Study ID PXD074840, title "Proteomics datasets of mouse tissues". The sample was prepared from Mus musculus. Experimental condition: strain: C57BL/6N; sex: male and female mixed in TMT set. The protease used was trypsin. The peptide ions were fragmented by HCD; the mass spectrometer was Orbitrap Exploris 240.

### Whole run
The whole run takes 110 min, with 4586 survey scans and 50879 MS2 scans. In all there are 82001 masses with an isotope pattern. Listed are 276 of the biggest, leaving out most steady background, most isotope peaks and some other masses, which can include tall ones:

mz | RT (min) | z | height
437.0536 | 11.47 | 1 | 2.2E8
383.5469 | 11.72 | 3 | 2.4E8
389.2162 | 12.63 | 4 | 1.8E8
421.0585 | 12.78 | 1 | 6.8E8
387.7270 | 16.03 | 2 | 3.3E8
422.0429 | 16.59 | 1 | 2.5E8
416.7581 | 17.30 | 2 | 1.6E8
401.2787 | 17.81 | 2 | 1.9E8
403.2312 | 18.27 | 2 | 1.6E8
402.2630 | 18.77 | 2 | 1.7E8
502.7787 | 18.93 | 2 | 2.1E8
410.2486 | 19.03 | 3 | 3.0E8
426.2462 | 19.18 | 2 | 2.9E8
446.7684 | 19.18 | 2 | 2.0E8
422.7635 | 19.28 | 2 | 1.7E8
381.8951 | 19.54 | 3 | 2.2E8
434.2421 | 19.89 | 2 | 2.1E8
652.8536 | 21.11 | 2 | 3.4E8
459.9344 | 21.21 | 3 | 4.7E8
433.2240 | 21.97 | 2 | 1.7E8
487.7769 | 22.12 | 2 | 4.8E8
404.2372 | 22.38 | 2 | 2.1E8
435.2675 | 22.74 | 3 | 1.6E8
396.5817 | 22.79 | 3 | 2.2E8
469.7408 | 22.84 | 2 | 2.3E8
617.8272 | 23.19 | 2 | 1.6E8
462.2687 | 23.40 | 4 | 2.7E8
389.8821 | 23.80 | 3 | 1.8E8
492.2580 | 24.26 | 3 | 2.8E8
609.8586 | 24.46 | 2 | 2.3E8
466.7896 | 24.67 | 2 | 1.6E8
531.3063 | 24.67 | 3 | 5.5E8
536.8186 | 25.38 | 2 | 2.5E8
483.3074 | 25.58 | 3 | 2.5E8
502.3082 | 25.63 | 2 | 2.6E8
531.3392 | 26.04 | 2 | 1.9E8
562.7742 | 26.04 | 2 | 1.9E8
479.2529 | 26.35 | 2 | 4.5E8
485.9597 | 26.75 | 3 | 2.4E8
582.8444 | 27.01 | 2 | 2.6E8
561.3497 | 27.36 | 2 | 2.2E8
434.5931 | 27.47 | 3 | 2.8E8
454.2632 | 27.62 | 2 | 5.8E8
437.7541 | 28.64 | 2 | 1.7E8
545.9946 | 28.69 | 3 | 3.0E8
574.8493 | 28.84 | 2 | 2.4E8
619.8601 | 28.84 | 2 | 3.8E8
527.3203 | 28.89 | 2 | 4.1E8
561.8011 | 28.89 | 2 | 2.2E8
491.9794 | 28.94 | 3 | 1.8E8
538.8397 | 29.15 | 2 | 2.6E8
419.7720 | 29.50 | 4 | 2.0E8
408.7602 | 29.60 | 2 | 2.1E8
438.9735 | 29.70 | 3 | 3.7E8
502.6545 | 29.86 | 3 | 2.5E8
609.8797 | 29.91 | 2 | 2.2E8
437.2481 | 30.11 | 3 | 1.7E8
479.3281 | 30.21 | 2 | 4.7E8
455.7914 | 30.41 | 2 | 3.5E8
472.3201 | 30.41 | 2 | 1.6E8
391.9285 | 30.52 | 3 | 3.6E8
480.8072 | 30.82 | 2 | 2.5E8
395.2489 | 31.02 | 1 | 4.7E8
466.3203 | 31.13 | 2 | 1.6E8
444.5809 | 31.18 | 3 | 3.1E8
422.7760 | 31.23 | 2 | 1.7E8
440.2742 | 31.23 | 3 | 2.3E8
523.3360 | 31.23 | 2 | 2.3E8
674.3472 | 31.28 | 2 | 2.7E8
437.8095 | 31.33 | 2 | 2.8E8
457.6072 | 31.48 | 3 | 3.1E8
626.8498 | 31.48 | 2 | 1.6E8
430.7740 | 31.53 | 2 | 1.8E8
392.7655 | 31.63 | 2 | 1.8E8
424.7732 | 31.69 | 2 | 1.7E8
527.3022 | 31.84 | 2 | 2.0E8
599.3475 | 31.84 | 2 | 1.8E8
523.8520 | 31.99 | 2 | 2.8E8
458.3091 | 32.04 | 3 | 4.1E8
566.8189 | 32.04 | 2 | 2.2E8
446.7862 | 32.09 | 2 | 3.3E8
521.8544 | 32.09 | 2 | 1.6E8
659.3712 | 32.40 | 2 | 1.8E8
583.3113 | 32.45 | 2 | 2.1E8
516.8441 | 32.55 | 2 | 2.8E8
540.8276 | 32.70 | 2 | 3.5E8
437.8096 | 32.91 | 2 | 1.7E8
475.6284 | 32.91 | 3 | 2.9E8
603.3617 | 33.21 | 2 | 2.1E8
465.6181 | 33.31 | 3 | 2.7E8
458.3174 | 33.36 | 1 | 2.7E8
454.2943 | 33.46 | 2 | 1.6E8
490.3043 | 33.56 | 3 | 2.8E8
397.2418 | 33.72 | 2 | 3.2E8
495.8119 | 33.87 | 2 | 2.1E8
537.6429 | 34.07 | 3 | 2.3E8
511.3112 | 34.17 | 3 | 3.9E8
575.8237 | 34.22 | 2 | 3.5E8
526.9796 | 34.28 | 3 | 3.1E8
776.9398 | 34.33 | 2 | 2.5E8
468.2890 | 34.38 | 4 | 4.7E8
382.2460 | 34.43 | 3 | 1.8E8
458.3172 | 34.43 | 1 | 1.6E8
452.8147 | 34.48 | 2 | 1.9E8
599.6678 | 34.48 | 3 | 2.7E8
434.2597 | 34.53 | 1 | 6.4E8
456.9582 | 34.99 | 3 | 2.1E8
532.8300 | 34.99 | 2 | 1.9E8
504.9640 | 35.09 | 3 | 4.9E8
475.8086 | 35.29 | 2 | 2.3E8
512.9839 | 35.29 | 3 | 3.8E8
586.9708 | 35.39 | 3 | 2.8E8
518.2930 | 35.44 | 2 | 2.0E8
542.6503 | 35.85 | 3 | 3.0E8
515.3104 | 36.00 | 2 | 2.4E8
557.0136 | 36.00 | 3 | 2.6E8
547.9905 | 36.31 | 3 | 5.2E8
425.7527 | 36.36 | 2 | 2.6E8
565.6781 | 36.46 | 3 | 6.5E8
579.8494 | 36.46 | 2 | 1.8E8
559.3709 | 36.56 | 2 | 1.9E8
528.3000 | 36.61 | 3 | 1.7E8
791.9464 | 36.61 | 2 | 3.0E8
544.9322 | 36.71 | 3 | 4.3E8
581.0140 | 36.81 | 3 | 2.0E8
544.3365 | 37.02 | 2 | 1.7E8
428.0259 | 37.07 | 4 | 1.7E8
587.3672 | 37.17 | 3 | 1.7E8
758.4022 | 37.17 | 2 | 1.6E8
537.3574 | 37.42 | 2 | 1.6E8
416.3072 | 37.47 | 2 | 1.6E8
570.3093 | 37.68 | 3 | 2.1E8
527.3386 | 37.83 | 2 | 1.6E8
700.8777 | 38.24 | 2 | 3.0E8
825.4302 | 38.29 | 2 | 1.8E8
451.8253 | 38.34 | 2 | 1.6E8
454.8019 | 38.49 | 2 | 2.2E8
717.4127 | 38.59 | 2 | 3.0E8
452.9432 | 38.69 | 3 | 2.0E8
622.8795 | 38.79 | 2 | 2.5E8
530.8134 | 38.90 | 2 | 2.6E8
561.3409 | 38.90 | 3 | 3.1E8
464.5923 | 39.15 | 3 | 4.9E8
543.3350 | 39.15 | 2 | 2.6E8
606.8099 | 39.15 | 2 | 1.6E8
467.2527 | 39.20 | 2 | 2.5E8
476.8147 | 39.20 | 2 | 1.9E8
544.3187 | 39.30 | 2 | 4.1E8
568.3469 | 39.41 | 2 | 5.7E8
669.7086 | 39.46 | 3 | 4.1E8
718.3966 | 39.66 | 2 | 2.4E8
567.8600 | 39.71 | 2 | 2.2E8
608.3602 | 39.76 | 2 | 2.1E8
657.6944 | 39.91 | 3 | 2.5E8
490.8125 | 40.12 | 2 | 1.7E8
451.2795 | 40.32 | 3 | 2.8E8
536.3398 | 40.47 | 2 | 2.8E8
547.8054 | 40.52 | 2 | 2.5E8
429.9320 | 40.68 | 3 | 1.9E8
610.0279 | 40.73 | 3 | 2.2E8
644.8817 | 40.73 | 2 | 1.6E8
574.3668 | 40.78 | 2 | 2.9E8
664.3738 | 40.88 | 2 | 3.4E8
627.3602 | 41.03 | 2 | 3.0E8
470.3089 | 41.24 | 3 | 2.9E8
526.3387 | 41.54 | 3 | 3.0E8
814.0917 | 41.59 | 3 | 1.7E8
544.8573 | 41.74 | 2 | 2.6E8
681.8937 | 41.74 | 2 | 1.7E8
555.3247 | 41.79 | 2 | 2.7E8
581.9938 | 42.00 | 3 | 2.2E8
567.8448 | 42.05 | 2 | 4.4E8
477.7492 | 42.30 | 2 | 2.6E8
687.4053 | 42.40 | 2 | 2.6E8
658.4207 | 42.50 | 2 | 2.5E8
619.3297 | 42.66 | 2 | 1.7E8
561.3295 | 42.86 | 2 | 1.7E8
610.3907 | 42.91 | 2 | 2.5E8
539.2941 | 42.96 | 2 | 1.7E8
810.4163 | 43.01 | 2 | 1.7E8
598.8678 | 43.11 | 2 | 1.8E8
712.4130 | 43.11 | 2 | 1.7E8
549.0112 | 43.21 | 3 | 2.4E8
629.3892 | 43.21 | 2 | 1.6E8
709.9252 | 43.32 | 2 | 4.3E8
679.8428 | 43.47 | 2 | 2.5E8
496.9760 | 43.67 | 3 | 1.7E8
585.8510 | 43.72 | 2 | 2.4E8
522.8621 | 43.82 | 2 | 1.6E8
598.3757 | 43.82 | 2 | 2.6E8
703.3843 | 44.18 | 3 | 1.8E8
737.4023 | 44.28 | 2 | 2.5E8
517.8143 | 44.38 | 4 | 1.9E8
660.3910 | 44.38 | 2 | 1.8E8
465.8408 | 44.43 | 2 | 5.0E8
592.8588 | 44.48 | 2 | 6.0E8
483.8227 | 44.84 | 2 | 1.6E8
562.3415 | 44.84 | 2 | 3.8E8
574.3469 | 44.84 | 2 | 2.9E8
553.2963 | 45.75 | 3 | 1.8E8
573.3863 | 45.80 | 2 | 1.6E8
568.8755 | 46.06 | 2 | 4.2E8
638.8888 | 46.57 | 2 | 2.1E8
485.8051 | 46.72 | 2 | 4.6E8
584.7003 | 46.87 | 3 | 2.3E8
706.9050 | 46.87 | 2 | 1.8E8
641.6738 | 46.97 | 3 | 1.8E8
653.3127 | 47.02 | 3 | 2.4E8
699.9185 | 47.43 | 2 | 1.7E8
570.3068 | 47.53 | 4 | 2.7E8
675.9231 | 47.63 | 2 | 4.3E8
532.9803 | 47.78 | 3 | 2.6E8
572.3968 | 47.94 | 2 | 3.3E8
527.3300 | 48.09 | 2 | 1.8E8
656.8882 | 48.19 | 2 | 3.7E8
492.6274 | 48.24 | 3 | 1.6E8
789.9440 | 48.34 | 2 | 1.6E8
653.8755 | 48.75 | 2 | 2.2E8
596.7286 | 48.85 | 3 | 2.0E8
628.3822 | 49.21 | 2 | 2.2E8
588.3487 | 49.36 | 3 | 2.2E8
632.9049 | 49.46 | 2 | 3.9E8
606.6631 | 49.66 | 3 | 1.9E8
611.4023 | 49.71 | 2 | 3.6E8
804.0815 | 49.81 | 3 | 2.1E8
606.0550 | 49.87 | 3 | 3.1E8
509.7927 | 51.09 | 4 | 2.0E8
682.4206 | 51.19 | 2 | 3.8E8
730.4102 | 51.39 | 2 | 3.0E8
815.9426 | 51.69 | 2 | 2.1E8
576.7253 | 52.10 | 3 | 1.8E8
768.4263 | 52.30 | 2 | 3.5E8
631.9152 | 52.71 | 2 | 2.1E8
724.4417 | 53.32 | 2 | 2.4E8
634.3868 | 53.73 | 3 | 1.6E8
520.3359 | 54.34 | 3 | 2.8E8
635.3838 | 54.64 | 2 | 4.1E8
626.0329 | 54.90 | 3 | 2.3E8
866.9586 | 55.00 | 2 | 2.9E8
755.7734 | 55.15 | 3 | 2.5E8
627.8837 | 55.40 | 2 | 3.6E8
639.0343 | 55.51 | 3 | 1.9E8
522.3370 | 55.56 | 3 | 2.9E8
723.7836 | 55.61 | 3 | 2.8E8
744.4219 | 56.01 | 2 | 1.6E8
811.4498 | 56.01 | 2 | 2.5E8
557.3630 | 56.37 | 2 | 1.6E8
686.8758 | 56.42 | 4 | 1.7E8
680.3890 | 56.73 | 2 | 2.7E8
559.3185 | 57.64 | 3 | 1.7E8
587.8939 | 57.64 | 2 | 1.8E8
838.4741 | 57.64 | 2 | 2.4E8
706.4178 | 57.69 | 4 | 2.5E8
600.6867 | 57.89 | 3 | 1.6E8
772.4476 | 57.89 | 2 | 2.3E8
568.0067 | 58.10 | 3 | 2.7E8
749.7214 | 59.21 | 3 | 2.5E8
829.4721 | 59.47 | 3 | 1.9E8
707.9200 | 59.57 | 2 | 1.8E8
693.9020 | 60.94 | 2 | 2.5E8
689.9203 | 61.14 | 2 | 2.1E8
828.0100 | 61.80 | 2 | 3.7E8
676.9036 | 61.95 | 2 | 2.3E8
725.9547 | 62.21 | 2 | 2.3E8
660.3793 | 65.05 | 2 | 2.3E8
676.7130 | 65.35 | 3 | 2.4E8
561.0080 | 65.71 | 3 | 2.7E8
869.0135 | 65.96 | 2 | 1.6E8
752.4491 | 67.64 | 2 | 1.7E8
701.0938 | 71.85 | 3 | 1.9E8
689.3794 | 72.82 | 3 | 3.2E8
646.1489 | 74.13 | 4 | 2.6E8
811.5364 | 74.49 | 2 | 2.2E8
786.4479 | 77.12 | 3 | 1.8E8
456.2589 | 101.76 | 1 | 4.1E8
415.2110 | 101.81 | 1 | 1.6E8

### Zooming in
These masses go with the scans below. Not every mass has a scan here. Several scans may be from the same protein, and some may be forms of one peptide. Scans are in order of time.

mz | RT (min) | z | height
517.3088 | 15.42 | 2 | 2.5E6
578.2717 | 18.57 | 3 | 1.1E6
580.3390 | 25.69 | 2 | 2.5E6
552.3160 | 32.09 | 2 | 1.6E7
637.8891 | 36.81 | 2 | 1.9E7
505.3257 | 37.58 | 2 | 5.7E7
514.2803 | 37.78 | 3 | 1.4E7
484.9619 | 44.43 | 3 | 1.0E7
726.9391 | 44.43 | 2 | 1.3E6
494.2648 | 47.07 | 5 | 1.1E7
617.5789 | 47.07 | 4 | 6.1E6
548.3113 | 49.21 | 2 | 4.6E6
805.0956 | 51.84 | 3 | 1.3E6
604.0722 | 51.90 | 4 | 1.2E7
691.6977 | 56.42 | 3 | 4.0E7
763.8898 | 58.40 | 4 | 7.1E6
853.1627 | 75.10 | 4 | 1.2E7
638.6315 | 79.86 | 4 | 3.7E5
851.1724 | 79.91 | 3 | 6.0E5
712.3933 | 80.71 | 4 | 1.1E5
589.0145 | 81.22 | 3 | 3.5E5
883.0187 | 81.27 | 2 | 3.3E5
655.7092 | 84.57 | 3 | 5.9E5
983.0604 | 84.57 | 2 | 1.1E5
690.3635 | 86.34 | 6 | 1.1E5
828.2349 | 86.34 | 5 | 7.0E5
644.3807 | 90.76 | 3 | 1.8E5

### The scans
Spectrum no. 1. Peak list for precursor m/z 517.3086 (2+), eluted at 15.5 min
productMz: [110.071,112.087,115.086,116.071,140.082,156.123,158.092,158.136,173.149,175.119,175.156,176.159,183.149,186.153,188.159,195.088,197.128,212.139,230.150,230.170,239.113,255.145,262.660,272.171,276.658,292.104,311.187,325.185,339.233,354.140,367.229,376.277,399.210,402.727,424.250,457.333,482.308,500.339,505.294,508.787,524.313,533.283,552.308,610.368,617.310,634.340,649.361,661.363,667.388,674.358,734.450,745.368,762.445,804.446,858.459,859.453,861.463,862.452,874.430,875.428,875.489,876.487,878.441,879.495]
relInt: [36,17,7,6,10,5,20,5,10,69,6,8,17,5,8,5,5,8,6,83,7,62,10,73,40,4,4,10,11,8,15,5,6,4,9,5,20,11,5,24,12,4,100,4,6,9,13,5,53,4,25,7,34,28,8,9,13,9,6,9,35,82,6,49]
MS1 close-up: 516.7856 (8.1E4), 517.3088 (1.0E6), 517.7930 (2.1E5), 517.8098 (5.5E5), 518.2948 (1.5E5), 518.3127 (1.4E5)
Proposed sequence: [TMT6plex]-HGQPIPR (0.99)
Protein: Phenylalanine-4-hydroxylase (Pah, P16331)
Annotated peaks:
552.308 b3
230.170 whole tag
272.171 y2
175.119 y1
255.145 y2-NH3
667.388 y6
110.071 imm H
762.445 b5
734.450 a5
158.092 y1-NH3
482.308 y4
112.087 imm R-NH3
367.229 b1
649.361 b4
524.313 a3
339.233 a1
325.185 b4^2+
424.250 b2
610.368 y5

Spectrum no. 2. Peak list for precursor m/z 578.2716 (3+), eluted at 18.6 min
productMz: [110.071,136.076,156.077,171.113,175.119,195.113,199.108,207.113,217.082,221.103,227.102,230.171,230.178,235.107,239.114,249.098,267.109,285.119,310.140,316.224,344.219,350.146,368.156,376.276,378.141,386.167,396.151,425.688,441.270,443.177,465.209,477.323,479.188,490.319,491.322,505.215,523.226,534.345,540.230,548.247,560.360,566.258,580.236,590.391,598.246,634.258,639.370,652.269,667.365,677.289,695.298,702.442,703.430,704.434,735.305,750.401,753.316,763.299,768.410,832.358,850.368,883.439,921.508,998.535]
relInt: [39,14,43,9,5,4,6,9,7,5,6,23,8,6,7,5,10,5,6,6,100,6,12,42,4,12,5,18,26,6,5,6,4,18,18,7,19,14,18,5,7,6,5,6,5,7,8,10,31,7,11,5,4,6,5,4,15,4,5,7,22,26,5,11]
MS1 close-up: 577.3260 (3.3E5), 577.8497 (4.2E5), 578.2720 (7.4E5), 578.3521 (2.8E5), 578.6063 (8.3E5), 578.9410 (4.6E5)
Proposed sequence: [TMT6plex]-NPPETDPTEHTEH (0.99)
Protein: Carboxylesterase 1C (Ces1c, P23953)
Annotated peaks:
156.077 y1
110.071 imm H
667.365 b4
883.439 b6
441.270 b2
230.171 whole tag
850.368 y7
523.226 y4
540.230 int(PPETD)
425.688 y7^2+
753.316 y6
386.167 y3
368.156 y3-H2O
695.298 y12^2+
267.109 y2-H2O
652.269 y5
171.113 int(PT-CO)
639.370 a4
217.082 int(TD)
239.114 int(HT)
505.215 y4-H2O
634.258 y5-H2O
832.358 y7-H2O
227.102 int(PE)
199.108 int(PT)
566.258 int(PTEHT)
443.177 int(PETD)
768.410 b5
221.103 int(HT-H2O)
598.246 y10^2+
285.119 y2
735.305 y6-H2O
465.209 int(PTEH)
750.401 b5-H2O
195.113 int(PP)

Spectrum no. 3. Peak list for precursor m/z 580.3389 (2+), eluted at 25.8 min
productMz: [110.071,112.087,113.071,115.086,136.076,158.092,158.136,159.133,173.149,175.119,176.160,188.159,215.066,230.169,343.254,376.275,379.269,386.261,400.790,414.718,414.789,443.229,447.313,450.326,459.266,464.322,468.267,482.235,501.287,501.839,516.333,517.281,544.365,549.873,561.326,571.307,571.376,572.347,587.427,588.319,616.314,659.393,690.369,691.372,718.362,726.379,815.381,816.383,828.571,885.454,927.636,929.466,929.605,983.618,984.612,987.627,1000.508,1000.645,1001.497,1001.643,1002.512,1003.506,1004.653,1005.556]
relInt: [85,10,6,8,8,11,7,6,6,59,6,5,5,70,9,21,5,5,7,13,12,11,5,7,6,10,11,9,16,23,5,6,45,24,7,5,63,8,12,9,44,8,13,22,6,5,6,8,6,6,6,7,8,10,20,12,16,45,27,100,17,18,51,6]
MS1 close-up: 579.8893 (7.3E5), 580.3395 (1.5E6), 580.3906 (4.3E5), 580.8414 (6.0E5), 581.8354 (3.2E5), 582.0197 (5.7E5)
Proposed sequence: [TMT6plex]-GVDDPAK[TMT6plex] (0.90)
Protein: Carboxylesterase 1C (Ces1c, P23953)
Annotated peaks:
230.169 whole tag
544.365 y3
616.314 b4
376.275 y1
501.287 b3
588.319 a4
659.393 y4
447.313 y2
386.261 b2

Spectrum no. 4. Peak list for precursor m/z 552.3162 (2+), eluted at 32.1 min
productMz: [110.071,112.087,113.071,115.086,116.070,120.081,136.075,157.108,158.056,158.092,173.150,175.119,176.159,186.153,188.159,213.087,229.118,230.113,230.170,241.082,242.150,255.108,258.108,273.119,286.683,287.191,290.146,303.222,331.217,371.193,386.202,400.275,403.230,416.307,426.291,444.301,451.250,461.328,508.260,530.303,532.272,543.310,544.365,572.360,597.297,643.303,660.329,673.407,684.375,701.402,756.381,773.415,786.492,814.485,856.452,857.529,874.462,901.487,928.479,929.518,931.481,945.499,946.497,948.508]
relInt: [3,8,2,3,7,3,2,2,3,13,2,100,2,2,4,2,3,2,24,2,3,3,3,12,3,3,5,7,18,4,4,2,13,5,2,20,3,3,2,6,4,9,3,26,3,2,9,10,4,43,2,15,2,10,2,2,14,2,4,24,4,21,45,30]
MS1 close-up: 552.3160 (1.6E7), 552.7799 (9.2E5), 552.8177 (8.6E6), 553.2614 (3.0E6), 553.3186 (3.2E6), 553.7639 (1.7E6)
Proposed sequence: [TMT6plex]-TIQELDR (0.99)
Protein: Phenylalanine-4-hydroxylase (Pah, P16331)
Annotated peaks:
175.119 y1
701.402 b4
572.360 b3
230.170 whole tag
929.518 b6
444.301 b2
331.217 b1
773.415 y6
403.230 y3
158.092 y1-NH3
273.119 y2-NH3
673.407 a4
814.485 b5
543.310 prec-H2O^2+
660.329 y5
112.087 imm R-NH3
303.222 a1
290.146 y2
416.307 a2
684.375 b4-NH3
532.272 y4
371.193 int(IQE)
386.202 y3-NH3
544.365 a3
258.108 int(QE)
229.118 int(LD)
242.150 int(IQ)
643.303 y5-NH3
157.108 y1-H2O
786.492 a5
756.381 y6-NH3
230.113 int(QE-CO)
426.291 b2-H2O

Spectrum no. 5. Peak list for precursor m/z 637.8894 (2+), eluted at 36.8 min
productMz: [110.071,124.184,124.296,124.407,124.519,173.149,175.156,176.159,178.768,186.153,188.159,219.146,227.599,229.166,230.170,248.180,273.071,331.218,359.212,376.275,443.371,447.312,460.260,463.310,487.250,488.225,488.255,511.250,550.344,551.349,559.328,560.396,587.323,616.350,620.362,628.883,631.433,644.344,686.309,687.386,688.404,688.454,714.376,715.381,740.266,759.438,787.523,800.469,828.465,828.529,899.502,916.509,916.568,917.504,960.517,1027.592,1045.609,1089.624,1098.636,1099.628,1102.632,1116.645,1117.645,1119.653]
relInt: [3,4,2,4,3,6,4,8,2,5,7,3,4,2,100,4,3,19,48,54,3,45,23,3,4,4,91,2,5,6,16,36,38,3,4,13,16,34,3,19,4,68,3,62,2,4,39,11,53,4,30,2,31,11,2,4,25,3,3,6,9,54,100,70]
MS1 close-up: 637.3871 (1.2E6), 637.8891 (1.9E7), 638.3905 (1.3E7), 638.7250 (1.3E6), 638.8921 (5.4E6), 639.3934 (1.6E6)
Proposed sequence: [TMT6plex]-EEVGALAK[TMT6plex] (0.99)
Protein: Phenylalanine-4-hydroxylase (Pah, P16331)
Annotated peaks:
230.170 whole tag
488.255 b2
688.454 y5
715.381 b5
376.275 y1
828.465 b6
359.212 b1
447.312 y2
787.523 y6
587.323 b3
560.396 y3
644.344 b4
916.568 y7
899.502 b7
460.260 a2
331.218 a1
687.386 a5
631.433 y4
559.328 a3
628.883 prec-H2O^2+
800.469 a6
616.350 a4

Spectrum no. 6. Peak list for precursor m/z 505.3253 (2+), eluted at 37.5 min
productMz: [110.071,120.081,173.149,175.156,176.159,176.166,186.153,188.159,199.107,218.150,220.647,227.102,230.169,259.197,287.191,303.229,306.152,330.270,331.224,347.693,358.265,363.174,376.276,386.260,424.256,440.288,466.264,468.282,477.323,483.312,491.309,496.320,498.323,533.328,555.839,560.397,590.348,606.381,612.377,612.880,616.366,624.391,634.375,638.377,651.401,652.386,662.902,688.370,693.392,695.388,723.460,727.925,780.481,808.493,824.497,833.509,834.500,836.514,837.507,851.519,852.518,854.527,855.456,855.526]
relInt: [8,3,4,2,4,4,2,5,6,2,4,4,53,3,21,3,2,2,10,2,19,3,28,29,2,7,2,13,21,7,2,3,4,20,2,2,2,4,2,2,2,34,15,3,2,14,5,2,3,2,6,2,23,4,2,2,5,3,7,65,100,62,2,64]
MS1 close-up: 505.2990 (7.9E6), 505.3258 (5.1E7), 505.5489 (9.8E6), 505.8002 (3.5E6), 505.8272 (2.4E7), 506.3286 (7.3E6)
Proposed sequence: no reliable match

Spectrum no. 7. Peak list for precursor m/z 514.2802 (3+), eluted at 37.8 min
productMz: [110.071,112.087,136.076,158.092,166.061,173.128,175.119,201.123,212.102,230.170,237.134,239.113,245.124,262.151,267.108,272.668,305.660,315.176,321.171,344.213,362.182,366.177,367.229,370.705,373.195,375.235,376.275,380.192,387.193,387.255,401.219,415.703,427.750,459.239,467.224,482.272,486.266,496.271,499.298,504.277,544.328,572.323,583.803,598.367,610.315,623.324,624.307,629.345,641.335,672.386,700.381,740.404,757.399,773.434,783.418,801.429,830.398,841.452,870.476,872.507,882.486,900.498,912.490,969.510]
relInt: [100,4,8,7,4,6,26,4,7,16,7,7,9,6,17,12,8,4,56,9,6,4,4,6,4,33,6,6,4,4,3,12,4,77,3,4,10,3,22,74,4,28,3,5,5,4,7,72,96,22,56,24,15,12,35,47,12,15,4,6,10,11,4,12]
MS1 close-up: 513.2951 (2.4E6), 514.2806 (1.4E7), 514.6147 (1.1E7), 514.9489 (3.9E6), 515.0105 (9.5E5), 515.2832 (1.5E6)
Proposed sequence: [TMT6plex]-NDIGATVHELSR (0.99)
Protein: Phenylalanine-4-hydroxylase (Pah, P16331)
Annotated peaks:
110.071 imm H
641.335 y5
459.239 b2
504.277 y4
629.345 b4
700.381 b5
321.171 y5^2+
801.429 b6
783.418 b6-H2O
375.235 y3
572.323 b3
175.119 y1
740.404 y6
672.386 a5
267.108 int(HE)
230.170 whole tag
841.452 y7
969.510 y9
773.434 a6
900.498 b7
486.266 y4-H2O
882.486 b7-H2O
245.124 y2-NH3
344.213 b1
158.092 y1-NH3
624.307 y5-NH3
239.113 int(HE-CO)
237.134 int(VH)
362.182 int(HEL-H2O)
380.192 int(HEL)
173.128 int(TV-CO)
872.507 a7
262.151 y2
370.705 y6^2+
366.177 int(VHE)
912.490 y8
623.324 y5-H2O
112.087 imm R-NH3
201.123 int(TV)
544.328 a3
583.803 b9^2+
467.224 int(TVHE)

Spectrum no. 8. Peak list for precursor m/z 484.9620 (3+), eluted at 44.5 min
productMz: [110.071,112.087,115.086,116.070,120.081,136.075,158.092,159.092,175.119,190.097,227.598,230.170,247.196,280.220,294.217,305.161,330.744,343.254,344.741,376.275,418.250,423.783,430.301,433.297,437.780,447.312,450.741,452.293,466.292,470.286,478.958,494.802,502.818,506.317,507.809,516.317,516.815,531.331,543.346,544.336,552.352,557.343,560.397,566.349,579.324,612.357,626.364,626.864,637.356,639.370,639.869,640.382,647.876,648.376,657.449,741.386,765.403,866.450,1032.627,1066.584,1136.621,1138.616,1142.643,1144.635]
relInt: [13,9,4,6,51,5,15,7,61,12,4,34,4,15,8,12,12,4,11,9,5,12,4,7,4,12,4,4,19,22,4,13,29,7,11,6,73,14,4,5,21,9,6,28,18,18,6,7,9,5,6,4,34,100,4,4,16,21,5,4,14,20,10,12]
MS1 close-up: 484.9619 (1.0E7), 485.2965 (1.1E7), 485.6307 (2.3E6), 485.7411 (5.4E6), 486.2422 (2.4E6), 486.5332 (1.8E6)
Proposed sequence: [TMT6plex]-K[TMT6plex]TWGTVFR (0.99)
Protein: Phenylalanine-4-hydroxylase (Pah, P16331)
Annotated peaks:
516.815 b5^2+
175.119 y1
120.081 imm F
230.170 whole tag
566.349 b6^2+
866.450 y7
466.292 b4^2+
579.324 y5
765.403 y6
158.092 y1-NH3
305.161 y2-NH3
344.741 b2^2+
507.809 b5-H2O^2+
112.087 imm R-NH3
557.343 b6-H2O^2+
294.217 b1^2+
159.092 imm W
1032.627 b5
478.958 prec-H2O^3+
437.780 b3^2+

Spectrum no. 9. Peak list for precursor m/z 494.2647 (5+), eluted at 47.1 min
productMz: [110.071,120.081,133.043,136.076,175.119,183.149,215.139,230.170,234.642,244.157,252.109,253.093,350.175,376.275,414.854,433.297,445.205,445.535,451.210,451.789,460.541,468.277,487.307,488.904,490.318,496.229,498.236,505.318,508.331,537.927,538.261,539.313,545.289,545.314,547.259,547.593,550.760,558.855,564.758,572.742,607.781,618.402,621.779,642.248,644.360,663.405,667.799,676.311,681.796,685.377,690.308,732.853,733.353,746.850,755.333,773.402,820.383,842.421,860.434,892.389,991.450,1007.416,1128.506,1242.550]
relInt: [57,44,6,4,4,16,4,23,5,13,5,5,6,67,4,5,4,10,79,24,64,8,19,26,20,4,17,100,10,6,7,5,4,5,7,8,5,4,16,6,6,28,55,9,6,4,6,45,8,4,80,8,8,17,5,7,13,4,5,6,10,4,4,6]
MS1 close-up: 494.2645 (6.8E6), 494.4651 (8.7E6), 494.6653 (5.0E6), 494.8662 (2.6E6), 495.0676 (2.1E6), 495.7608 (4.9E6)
Proposed sequence: [TMT6plex]-THAC[Carbamidomethyl]YEHNHIFPLLEK[TMT6plex] (0.99)
Protein: Phenylalanine-4-hydroxylase (Pah, P16331)
Annotated peaks:
505.318 y2
690.308 b9^2+
376.275 y1
460.541 b9^3+
110.071 imm H
621.779 b8^2+
120.081 imm F
618.402 y3
230.170 whole tag
487.307 y2-H2O
498.236 b10^3+
746.850 b10^2+
564.758 b7^2+
244.157 y2-H2O^2+
820.383 b11^2+
991.450 b6
681.796 b9-NH3^2+
547.593 b11^3+ M+1
468.277 b2
547.259 b11^3+
350.175 b4^2+
133.043 imm C(cam)
1242.550 b8
234.642 b2^2+
252.109 int(HN)
539.313 b3
414.854 b8^3+
1128.506 b7
496.229 b6^2+
136.076 imm Y

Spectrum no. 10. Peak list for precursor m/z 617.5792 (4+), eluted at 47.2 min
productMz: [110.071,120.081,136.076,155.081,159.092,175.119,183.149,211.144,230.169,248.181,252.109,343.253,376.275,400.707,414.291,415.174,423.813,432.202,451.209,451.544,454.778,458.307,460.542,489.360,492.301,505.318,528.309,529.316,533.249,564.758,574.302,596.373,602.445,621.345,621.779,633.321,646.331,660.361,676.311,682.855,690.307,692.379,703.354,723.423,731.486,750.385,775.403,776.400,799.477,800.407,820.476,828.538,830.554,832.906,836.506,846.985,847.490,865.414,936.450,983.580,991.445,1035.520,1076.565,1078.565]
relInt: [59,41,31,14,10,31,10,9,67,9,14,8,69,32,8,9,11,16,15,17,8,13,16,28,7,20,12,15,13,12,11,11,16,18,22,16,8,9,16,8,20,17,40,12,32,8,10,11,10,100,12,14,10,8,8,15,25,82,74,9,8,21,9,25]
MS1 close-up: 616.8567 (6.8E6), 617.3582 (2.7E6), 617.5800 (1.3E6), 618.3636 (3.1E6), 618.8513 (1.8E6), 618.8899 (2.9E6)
Same neutral mass as scan 9, at another charge and at about the same time. The peaks in common include that scan's b6, b7^2+, b8^2+, b9^2+, b9^3+, y1 and y2.
Proposed sequence: [TMT6plex]-THAC[Carbamidomethyl]YEHNHIFPLLEK[TMT6plex] (0.99)
Protein: Phenylalanine-4-hydroxylase (Pah, P16331)
Annotated peaks:
376.275 y1
230.169 whole tag
110.071 imm H
120.081 imm F
731.486 y4
136.076 imm Y
621.779 b8^2+
505.318 y2
690.307 b9^2+
460.542 b9^3+
828.538 y5
564.758 b7^2+
991.445 b6

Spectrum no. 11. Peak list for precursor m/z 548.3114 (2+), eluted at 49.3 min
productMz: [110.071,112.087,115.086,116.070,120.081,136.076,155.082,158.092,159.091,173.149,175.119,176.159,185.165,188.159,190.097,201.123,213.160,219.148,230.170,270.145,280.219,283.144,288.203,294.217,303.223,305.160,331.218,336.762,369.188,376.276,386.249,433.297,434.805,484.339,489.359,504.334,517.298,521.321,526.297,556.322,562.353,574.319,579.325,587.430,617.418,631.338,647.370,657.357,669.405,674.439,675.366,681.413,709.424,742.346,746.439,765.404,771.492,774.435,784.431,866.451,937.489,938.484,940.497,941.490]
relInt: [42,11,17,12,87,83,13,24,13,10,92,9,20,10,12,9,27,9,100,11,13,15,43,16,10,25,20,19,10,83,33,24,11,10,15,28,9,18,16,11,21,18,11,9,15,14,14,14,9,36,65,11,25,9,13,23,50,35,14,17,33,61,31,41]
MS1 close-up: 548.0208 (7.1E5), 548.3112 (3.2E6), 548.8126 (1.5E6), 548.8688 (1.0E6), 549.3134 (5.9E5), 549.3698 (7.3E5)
Relative to scan 8, this peptide measures about 357.26 Da lighter. Shared peaks include that scan's y1, y5 and y6. Shifted by that mass: that scan's b5 to 675.366 (b4 here).
Proposed sequence: [TMT6plex]-TWGTVFR (0.99)
Protein: Phenylalanine-4-hydroxylase (Pah, P16331)
Annotated peaks:
230.170 whole tag
175.119 y1
120.081 imm F
675.366 b4
774.435 b5
305.160 y2-NH3
158.092 y1-NH3
765.404 y6
331.218 b1
574.319 b3
657.357 b4-H2O
647.370 a4
746.439 a5
159.091 imm W
579.325 y5
112.087 imm R-NH3
303.223 a1
517.298 b2

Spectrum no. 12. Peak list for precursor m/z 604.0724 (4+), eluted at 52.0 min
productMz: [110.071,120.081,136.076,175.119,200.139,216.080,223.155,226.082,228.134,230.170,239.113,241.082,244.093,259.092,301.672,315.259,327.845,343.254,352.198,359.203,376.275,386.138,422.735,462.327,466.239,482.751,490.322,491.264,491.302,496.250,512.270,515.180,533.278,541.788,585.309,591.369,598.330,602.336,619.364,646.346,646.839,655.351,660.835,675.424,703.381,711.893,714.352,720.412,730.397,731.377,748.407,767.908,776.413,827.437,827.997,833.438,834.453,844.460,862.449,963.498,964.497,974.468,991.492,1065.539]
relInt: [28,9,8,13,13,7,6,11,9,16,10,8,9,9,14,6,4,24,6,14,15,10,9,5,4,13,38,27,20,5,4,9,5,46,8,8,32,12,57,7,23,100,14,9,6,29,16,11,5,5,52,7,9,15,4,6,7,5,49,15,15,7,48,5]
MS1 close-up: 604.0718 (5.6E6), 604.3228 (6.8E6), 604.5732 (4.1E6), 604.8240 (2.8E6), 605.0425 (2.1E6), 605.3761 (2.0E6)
Proposed sequence: [TMT6plex]-LFEENEINLTHIESRPSR (0.99)
Protein: Phenylalanine-4-hydroxylase (Pah, P16331)
Annotated peaks:
655.351 y11^2+
619.364 b3
748.407 b4
862.449 b5
991.492 b6
541.788 y9^2+
490.322 b2
598.330 y10^2+
711.893 y12^2+
110.071 imm H
491.264 y8^2+
343.254 b1
646.839 y11-NH3^2+
714.352 y6-NH3
230.170 whole tag
964.497 y8-NH3
827.437 y7-NH3
963.498 a6
359.203 y3
301.672 y5^2+
175.119 y1
200.139 int(IN-CO)
482.751 y8-NH3^2+
602.336 y5
226.082 int(EN-H2O)
720.412 a4
239.113 int(TH)
244.093 int(EN)
120.081 imm F
228.134 int(IN)
776.413 y13^2+
259.092 int(EE)
422.735 y7^2+
241.082 int(EE-H2O)
591.369 a3
585.309 y5-NH3
834.453 a5
646.346 y11-H2O^2+
767.908 y13-NH3^2+
974.468 b6-NH3
352.198 int(LTH)
833.438 y14^2+
703.381 y12-NH3^2+
315.259 a1
731.377 y6
844.460 y7
730.397 b4-H2O
462.327 a2
533.278 y9-NH3^2+
1065.539 y9-NH3
327.845 y8^3+
466.239 int(NLTH)

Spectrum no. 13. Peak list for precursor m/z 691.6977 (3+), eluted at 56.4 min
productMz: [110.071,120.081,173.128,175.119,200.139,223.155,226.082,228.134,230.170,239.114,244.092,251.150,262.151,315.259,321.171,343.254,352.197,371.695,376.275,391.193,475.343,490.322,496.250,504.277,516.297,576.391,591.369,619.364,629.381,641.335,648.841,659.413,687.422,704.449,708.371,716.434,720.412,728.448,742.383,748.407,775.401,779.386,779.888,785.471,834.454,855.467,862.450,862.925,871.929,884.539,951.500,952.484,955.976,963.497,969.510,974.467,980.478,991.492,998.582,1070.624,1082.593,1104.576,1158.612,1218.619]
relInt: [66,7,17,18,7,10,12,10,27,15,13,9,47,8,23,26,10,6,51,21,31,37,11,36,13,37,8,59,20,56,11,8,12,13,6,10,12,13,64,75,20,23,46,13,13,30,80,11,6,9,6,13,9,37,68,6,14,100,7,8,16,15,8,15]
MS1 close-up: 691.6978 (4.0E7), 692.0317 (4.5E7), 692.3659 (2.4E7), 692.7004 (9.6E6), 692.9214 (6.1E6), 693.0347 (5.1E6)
Against scan 12, this peptide measures about 340.19 Da lighter. Shared peaks include scan 12's b1, b2, b3, b4, b5, b6 and y1. Moved by the same mass, divided by the ion's charge: that scan's y5 to 262.151 (y2 here), y6 to 391.193 (y3 here), y7 to 504.277 (y4 here), y8^2+ to 321.171 (y5^2+ here), y9^2+ to 371.695 (y6^2+ here).
Proposed sequence: [TMT6plex]-LFEENEINLTHIESR (0.99)
Protein: Phenylalanine-4-hydroxylase (Pah, P16331)
Annotated peaks:
991.492 b6
862.450 b5
748.407 b4
969.510 y8
110.071 imm H
742.383 y6
619.364 b3
641.335 y5
262.151 y2
963.497 a6
490.322 b2
504.277 y4
855.467 y7
230.170 whole tag
343.254 b1
321.171 y5^2+
391.193 y3
175.119 y1
1082.593 y9
1104.576 b7
1218.619 b8
239.114 int(TH)
952.484 y8-NH3
834.454 a5
244.092 int(EN)
226.082 int(EN-H2O)
720.412 a4
228.134 int(IN)
223.155 int(HI-CO)
352.197 int(LTH)
251.150 int(HI)
591.369 a3
315.259 a1
200.139 int(IN-CO)
120.081 imm F
371.695 y6^2+
974.467 b6-NH3
951.500 y8-H2O

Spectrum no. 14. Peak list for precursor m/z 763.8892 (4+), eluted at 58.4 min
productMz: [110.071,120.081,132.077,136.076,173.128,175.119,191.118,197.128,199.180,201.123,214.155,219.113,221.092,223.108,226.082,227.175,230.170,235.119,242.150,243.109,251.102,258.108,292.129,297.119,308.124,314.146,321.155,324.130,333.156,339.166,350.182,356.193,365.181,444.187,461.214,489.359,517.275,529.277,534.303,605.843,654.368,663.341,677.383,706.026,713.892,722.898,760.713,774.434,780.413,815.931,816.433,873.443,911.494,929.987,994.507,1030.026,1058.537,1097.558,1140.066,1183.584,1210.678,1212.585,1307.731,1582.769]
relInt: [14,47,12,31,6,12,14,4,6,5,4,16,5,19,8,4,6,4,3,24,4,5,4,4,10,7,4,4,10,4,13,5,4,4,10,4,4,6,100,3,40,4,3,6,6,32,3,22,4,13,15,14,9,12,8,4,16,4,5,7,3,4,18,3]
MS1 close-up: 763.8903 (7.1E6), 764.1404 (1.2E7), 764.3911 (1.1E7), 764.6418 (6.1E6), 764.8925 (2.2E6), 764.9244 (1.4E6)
Proposed sequence: FANQILSYGAELDADHPGFK[TMT6plex]DPVYR (0.99)
Protein: Phenylalanine-4-hydroxylase (Pah, P16331)
Annotated peaks:
534.303 y4
120.081 imm F
654.368 y9^2+
722.898 y10^2+
136.076 imm Y
243.109 int(NQ)
774.434 int(PGFK[TMT6plex]D)
223.108 int(SY-CO)
1307.731 y9
219.113 b2
1058.537 y17^2+
816.433 y12^2+ M+1
191.118 a2
873.443 y13^2+
110.071 imm H
815.931 y12^2+
175.119 y1
929.987 y14^2+
461.214 b4
333.156 b3
308.124 int(SYG)
994.507 b9
1183.584 y19^2+
314.146 int(ANQ)
173.128 int(LS-CO)
706.026 y17^3+
713.892 y10-H2O^2+
230.170 whole tag
199.180 int(IL-CO)
258.108 int(GAE)
201.123 int(LS)
356.193 int(NQI)
221.092 int(YG)
1140.066 y18^2+
235.119 int(HP)
227.175 int(IL)
780.413 y11^2+
1030.026 y16^2+
214.155 int(QI-CO)
251.102 int(SY)
321.155 y2-NH3
292.129 int(YGA)
517.275 y4-NH3
444.187 b4-NH3
663.341 y15^3+
324.130 int(ADH)
197.128 int(PV)
677.383 int(GFK[TMT6plex]D)
605.843 y8^2+
242.150 int(QI)
1210.678 y8

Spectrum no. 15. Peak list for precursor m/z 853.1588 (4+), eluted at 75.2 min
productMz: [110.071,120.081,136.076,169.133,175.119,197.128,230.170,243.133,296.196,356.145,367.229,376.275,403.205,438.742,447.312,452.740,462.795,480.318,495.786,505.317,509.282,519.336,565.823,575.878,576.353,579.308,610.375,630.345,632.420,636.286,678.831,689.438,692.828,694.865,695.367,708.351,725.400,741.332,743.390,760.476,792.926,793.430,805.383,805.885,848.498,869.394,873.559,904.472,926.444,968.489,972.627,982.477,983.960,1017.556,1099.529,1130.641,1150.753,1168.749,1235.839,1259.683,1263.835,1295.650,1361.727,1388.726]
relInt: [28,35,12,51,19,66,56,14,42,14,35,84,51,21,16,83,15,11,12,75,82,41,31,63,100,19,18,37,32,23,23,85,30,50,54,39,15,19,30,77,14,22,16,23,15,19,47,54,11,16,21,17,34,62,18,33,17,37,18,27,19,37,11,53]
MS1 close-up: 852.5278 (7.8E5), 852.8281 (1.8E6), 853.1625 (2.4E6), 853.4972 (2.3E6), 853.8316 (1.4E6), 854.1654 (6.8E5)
Proposed sequence: [TMT6plex]-YC[Carbamidomethyl]GFREDNIPQLEDVSQFLQTC[Carbamidomethyl]TGFR (0.90)
Protein: Phenylalanine-4-hydroxylase (Pah, P16331)
Annotated peaks:
230.170 whole tag
120.081 imm F
983.960 b14^2+
692.828 b9^2+
805.885 b11^2+ M+1
636.286 b8^2+
741.332 y6
869.394 y7
175.119 y1
982.477 y8
805.383 b11^2+
136.076 imm Y
926.444 b13^2+
Likely also present: [TMT6plex]-HPDEPVLLEEPVVLALAEK[TMT6plex] (3+), giving y1 376.275, y2 505.317, y3 576.353, b3 579.308, y4 689.438, b4 708.351, y5 760.476, y6 873.559, b6 904.472, y7 972.627, b7 1017.556, b8 1130.641, y9 1168.749, b9 1259.683, b10 1388.726

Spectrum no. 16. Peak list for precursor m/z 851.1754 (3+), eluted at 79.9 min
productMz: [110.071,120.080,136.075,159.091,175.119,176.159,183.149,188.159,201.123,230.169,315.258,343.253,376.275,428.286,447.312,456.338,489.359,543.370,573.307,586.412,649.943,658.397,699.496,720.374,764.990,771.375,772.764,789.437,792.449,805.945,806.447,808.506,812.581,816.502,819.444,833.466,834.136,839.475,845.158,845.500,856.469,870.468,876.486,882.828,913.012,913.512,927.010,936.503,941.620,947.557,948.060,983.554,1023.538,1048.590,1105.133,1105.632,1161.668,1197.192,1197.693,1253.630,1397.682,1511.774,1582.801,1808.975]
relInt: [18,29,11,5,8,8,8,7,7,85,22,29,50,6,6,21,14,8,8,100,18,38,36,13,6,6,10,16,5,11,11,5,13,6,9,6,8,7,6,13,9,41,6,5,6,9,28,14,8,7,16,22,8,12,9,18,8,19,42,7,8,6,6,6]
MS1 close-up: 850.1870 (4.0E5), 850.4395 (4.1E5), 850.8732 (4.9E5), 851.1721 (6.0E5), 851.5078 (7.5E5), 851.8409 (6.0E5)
Proposed sequence: [TMT6plex]-ILSDMFSTEK[TMT6plex]EILPLK[TMT6plex] (0.99)
Protein: Carboxylesterase 1C (Ces1c, P23953)
Annotated peaks:
586.412 y3
230.169 whole tag
376.275 y1
870.468 b11^2+
658.397 b4
699.496 y4
120.080 imm F
343.253 b1
927.010 b12^2+
315.258 a1
983.554 b13^2+
456.338 b2
649.943 y7^2+
1105.632 y15^2+ M+1
948.060 y12^2+ M+1
789.437 b5
489.359 y2
936.503 b6
812.581 y5
845.500 prec-NH3^3+
1048.590 y14^2+
806.447 b10^2+ M+1
805.945 b10^2+
1105.133 y15^2+
941.620 y6
1023.538 b7
543.370 b3
947.557 y12^2+
1253.630 b9
201.123 int(LS)
764.990 y9^2+
808.506 y10^2+

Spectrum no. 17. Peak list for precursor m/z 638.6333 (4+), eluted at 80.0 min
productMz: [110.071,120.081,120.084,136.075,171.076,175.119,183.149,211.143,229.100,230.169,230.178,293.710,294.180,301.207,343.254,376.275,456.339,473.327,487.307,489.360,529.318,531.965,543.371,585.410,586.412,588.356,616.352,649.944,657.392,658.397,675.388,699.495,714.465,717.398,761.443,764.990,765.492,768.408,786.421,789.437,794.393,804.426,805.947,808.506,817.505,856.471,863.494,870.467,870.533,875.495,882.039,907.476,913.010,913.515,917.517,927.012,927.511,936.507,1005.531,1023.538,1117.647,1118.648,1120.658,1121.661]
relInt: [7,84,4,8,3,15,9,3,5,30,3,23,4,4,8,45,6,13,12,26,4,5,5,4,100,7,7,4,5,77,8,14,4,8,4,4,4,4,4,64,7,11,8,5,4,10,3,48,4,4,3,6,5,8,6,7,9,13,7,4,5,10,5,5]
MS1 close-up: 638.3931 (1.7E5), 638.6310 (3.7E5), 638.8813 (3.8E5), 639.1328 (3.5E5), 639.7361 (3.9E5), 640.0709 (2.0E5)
Same neutral mass as scan 16, at another charge and at about the same time. Recurring here: that scan's b12^2+, y1, y2, y3, y4, y7^2+, y9^2+ and y10^2+.
Proposed sequence: [TMT6plex]-ILSDMFSTEK[TMT6plex]EILPLK[TMT6plex] (0.99)
Protein: Carboxylesterase 1C (Ces1c, P23953)
Annotated peaks:
586.412 y3
120.081 imm F
658.397 b4
789.437 b5
870.467 b11^2+
376.275 y1
230.169 whole tag
489.360 y2
293.710 y3^2+
699.495 y4
936.507 b6
487.307 int(EK[TMT6plex])
183.149 int(LP-CO)
927.511 b12^2+ M+1
717.398 int(TEK[TMT6plex]E)
675.388 int(STEK[TMT6plex])
343.254 b1
805.947 b10^2+
588.356 int(TEK[TMT6plex])
616.352 int(EK[TMT6plex]E)
1005.531 b7-H2O
927.012 b12^2+
456.339 b2
808.506 y10^2+
543.371 b3
761.443 a5
765.492 y9^2+ M+1
1023.538 b7
714.465 y8^2+
649.944 y7^2+
764.990 y9^2+
882.039 y11^2+
211.143 int(LP)

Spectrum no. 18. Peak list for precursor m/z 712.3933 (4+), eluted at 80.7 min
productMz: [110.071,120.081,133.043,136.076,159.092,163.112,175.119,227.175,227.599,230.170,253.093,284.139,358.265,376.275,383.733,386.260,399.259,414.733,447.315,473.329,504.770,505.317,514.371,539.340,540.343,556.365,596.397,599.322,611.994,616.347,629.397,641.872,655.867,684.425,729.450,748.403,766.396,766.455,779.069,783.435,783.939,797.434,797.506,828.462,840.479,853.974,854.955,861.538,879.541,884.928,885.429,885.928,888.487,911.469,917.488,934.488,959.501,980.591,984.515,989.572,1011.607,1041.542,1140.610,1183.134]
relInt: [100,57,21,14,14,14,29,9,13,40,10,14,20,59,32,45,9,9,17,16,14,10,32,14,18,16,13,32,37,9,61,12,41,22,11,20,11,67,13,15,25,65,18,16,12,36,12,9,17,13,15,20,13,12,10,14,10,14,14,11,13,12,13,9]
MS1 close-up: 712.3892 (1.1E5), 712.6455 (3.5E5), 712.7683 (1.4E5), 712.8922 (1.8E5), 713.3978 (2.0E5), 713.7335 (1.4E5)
Proposed sequence: [TMT6plex]-GVPLSDQDRIPWLC[Carbamidomethyl]TLHDILLR (0.99)
Protein: Probable gluconokinase (Idnk, Q8R0J8)
Annotated peaks:
110.071 imm H
766.455 y6
797.434 b12^2+
629.397 y5
386.260 b2
655.867 b10^2+
230.170 whole tag
853.974 b13^2+
599.322 b9^2+
383.733 y6^2+
514.371 y4
175.119 y1
133.043 imm C(cam)
358.265 a2
879.541 y7
984.515 b15^2+
159.092 imm W
284.139 int(PW)
980.591 y8
596.397 b4
1140.610 y9
1041.542 b8
253.093 int(HD)
861.538 y7-H2O
227.175 int(IL)

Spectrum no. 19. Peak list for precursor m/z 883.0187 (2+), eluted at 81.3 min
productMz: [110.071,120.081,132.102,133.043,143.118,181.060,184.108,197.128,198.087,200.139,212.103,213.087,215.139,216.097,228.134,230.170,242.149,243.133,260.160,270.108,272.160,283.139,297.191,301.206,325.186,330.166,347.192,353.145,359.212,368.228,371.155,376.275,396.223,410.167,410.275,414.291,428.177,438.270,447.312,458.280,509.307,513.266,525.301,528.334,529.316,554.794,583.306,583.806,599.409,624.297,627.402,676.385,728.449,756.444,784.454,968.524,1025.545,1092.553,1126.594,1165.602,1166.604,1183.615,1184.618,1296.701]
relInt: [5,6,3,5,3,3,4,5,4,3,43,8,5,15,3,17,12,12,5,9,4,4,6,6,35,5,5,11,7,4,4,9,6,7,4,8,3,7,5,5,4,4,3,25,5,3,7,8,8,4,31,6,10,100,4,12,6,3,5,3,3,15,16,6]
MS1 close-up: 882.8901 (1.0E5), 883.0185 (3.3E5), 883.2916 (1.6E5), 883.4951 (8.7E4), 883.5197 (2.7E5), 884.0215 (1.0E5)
Proposed sequence: [TMT6plex]-EVAFWTELLAK[TMT6plex] (0.90)
Protein: Carboxylesterase 1C (Ces1c, P23953) (or a close relative)
Annotated peaks:
230.170 whole tag
376.275 y1
359.212 b1
120.081 imm F
676.385 b4
529.316 b3
458.280 b2
447.312 y2
1092.553 b7

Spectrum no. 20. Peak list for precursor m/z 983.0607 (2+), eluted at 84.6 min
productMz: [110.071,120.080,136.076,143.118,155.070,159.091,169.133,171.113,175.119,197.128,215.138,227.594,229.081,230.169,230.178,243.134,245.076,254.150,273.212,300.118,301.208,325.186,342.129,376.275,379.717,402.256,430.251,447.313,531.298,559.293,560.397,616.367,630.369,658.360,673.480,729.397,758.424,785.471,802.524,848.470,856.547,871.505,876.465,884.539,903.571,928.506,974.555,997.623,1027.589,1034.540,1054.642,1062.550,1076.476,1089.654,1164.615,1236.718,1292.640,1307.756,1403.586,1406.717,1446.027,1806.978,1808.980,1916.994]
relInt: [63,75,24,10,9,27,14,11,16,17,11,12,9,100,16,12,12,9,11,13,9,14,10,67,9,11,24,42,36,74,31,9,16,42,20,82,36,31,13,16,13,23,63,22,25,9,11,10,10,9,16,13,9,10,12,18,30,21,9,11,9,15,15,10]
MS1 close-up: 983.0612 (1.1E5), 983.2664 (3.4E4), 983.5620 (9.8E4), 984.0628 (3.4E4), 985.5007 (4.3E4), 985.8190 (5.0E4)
Compared with scan 19, this peptide measures about 200.08 Da heavier. The peaks in common include that scan's y1 and y2. Moved by the same mass: scan 19's b1 to 559.293 (b3 here), b2 to 658.360 (b4 here), b3 to 729.397 (b5 here), b4 to 876.465 (b6 here), b7 to 1292.640 (b9 here).
Proposed sequence: [TMT6plex]-AEEVAFWTELLAK[TMT6plex] (0.99)
Protein: Carboxylesterase 1C (Ces1c, P23953)
Annotated peaks:
230.169 whole tag
729.397 b5
120.080 imm F
559.293 b3
376.275 y1
876.465 b6
447.313 y2
658.360 b4
531.298 a3
560.397 y3
1292.640 b9
159.091 imm W
903.571 y6
430.251 b2
1307.756 y9
673.480 y4
1236.718 y8
848.470 a6
630.369 a4
1062.550 b7
802.524 y5
243.134 int(EL)
171.113 int(VA)
215.138 int(EL-CO)
273.212 a1
402.256 a2
1089.654 y7
143.118 int(VA-CO)
301.208 b1

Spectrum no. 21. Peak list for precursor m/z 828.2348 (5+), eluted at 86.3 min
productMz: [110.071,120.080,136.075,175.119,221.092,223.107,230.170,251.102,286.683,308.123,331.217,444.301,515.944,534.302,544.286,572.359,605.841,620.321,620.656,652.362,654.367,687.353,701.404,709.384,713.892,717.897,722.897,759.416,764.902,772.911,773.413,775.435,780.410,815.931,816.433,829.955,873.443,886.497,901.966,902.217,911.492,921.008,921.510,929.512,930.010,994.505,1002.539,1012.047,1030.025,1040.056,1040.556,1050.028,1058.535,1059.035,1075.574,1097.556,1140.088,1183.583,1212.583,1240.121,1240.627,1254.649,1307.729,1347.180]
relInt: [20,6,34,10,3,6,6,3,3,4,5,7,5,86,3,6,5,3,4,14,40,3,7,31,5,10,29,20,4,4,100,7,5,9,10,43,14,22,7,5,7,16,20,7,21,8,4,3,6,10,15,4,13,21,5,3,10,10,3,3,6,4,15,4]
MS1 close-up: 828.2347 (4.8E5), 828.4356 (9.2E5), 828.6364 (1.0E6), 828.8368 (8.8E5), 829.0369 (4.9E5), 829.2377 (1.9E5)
Against scan 14, the neutral mass is about 1084.61 Da heavier. Shared peaks include scan 14's y9^2+, y10^2+, y11^2+, y12^2+, y13^2+, y16^2+, y17^2+ and y19^2+.
Proposed sequence: [TMT6plex]-TIQELDRFANQILSYGAELDADHPGFK[TMT6plex]DPVYR (0.99)
Protein: Phenylalanine-4-hydroxylase (Pah, P16331)
Annotated peaks:
773.413 b11^2+
534.302 y4
829.955 b12^2+
654.367 y9^2+
136.075 imm Y
709.384 b10^2+
722.897 y10^2+
886.497 b13^2+
930.010 b14^2+
1059.035 y17^2+ M+1
921.510 b14-H2O^2+ M+1
110.071 imm H
921.008 b14-H2O^2+
1040.556 b16^2+ M+1
1307.729 y9
873.443 y13^2+
652.362 b9^2+
1058.535 y17^2+
175.119 y1
1040.056 b16^2+
1183.583 y19^2+
1140.088 b18^2+
816.433 y12^2+ M+1
815.931 y12^2+
994.505 y15^2+
929.512 b6
701.404 b4
444.301 b2
230.170 whole tag
223.107 int(SY-CO)
1240.627 y20^2+ M+1
120.080 imm F
572.359 b3
1030.025 y16^2+
1075.574 b17^2+
780.410 y11^2+
713.892 y10-H2O^2+
605.841 y8^2+
331.217 b1
1347.180 b22^2+
620.656 y14^3+ M+1
764.902 b11-NH3^2+
308.123 int(SYG)
1002.539 b15-H2O^2+
1050.028 y17-NH3^2+
620.321 y14^3+
544.286 y12^3+
251.102 int(SY)
1240.121 y20^2+
221.092 int(YG)

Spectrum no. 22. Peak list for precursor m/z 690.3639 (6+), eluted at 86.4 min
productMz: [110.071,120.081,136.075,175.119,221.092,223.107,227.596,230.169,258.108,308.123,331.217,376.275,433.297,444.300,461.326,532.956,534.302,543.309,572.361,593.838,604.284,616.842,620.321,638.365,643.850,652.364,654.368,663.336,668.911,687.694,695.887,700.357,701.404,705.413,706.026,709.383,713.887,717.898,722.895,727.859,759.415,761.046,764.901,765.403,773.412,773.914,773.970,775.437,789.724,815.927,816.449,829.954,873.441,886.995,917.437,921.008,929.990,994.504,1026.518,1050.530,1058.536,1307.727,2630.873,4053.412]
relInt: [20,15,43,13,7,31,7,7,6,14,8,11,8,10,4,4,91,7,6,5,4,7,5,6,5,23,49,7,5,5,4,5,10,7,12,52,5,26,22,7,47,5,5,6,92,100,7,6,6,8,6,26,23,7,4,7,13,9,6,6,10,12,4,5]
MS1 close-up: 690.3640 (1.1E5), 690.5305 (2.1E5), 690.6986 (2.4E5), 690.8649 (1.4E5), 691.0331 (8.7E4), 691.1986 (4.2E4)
The same neutral mass as scan 21, in a different charge state and at about the same time. The peaks in common include that scan's y9, y9^2+, y10^2+, y12^2+, y13^2+, y14^3+, y15^2+ and y17^2+.
Proposed sequence: [TMT6plex]-TIQELDRFANQILSYGAELDADHPGFK[TMT6plex]DPVYR (0.99)
Protein: Phenylalanine-4-hydroxylase (Pah, P16331)
Annotated peaks:
773.914 b11^2+ M+1
773.412 b11^2+
534.302 y4
709.383 b10^2+
654.368 y9^2+
136.075 imm Y
829.954 b12^2+
873.441 y13^2+
652.364 b9^2+
722.895 y10^2+
110.071 imm H
120.081 imm F
308.123 int(SYG)
929.990 y14^2+
175.119 y1
1307.727 y9
706.026 y17^3+
1058.536 y17^2+
701.404 b4
444.300 b2
994.504 y15^2+
815.927 y12^2+
331.217 b1
230.169 whole tag
616.842 b8^2+
543.309 b7^2+
663.336 y15^3+
221.092 int(YG)
921.008 b14-H2O^2+
258.108 int(QE)
765.403 b11-NH3^2+ M+1
572.361 b3
620.321 y14^3+
713.887 y10-H2O^2+
643.850 b9-NH3^2+
764.901 b11-NH3^2+

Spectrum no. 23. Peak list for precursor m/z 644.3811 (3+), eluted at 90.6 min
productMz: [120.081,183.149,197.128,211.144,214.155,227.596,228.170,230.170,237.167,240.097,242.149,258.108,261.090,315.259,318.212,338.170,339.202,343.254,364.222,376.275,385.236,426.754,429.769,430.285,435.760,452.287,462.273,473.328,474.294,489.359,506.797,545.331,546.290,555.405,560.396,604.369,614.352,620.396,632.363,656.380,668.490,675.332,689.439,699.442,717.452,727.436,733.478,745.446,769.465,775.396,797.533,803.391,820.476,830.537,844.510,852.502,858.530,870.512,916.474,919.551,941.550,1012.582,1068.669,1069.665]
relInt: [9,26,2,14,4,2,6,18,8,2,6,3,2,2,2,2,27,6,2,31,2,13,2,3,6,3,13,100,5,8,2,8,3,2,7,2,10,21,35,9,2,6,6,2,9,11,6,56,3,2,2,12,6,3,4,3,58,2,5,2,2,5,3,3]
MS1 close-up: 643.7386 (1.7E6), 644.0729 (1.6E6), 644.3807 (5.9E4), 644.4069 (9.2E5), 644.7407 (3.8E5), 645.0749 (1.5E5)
Proposed sequence: [TMT6plex]-SLPEITAAVMEALK[TMT6plex] (0.90)
Protein: Probable gluconokinase (Idnk, Q8R0J8)
Annotated peaks:
376.275 y1
230.170 whole tag
656.380 b4
489.359 y2
560.396 y3
689.439 y4
820.476 y5
1012.582 b8
852.502 b6-H2O
430.285 b2
769.465 b5
941.550 b7
919.551 y6
870.512 b6
Likely also present: [TMT6plex]-LMASLLPIQLFPK[TMT6plex] (3+), giving y2 473.328, b2 474.294, b3 545.331, y3 620.396, b4 632.363, y4 733.478, b5 745.446, b6 858.530, b8 1068.669

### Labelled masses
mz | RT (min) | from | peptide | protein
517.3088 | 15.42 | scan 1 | [TMT6plex]-HGQPIPR | Pah
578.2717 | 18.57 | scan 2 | [TMT6plex]-NPPETDPTEHTEH | Ces1c
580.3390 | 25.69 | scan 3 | [TMT6plex]-GVDDPAK[TMT6plex] | Ces1c
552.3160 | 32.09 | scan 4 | [TMT6plex]-TIQELDR | Pah
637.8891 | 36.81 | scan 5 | [TMT6plex]-EEVGALAK[TMT6plex] | Pah
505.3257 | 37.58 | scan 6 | no label | -
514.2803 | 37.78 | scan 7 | [TMT6plex]-NDIGATVHELSR | Pah
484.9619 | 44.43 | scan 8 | [TMT6plex]-K[TMT6plex]TWGTVFR | Pah
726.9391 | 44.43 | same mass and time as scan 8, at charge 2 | [TMT6plex]-K[TMT6plex]TWGTVFR | Pah
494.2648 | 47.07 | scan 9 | [TMT6plex]-THAC[Carbamidomethyl]YEHNHIFPLLEK[TMT6plex] | Pah
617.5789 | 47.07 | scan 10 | [TMT6plex]-THAC[Carbamidomethyl]YEHNHIFPLLEK[TMT6plex] | Pah
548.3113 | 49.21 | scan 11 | [TMT6plex]-TWGTVFR | Pah
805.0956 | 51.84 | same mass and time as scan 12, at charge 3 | [TMT6plex]-LFEENEINLTHIESRPSR | Pah
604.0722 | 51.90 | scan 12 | [TMT6plex]-LFEENEINLTHIESRPSR | Pah
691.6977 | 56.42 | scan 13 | [TMT6plex]-LFEENEINLTHIESR | Pah
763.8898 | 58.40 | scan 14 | FANQILSYGAELDADHPGFK[TMT6plex]DPVYR | Pah
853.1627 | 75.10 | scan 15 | [TMT6plex]-YC[Carbamidomethyl]GFREDNIPQLEDVSQFLQTC[Carbamidomethyl]TGFR | Pah
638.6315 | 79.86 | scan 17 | [TMT6plex]-ILSDMFSTEK[TMT6plex]EILPLK[TMT6plex] | Ces1c
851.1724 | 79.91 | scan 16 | [TMT6plex]-ILSDMFSTEK[TMT6plex]EILPLK[TMT6plex] | Ces1c
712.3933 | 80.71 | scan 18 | [TMT6plex]-GVPLSDQDRIPWLC[Carbamidomethyl]TLHDILLR | Idnk
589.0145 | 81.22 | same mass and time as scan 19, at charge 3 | [TMT6plex]-EVAFWTELLAK[TMT6plex] | Ces1c (or a close relative)
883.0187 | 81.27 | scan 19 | [TMT6plex]-EVAFWTELLAK[TMT6plex] | Ces1c (or a close relative)
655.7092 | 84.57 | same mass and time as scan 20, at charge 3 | [TMT6plex]-AEEVAFWTELLAK[TMT6plex] | Ces1c
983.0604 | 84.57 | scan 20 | [TMT6plex]-AEEVAFWTELLAK[TMT6plex] | Ces1c
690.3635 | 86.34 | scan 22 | [TMT6plex]-TIQELDRFANQILSYGAELDADHPGFK[TMT6plex]DPVYR | Pah
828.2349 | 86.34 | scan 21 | [TMT6plex]-TIQELDRFANQILSYGAELDADHPGFK[TMT6plex]DPVYR | Pah
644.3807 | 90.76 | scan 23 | [TMT6plex]-SLPEITAAVMEALK[TMT6plex] | Idnk

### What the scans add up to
- Scans 1, 4, 5, 7, 8, 9, 10, 11, 12, 13, 14, 15, 21 and 22: 12 peptides of Phenylalanine-4-hydroxylase (Pah, P16331). These scans cover residues 43-50, 54-71, 100-111, 124-155, 170-176, 185-192 and 200-241 of its 453 residues.
- Scans 2, 3, 16, 17, 19 and 20: 5 peptides of Carboxylesterase 1C (Ces1c, P23953). These scans cover residues 96-111, 393-399 and 528-553 of its 554 residues. 1 of the peptides could also come from a close relative.
- Scans 18 and 23: 2 peptides of Probable gluconokinase (Idnk, Q8R0J8). These scans cover residues 50-71 and 171-184 of its 184 residues.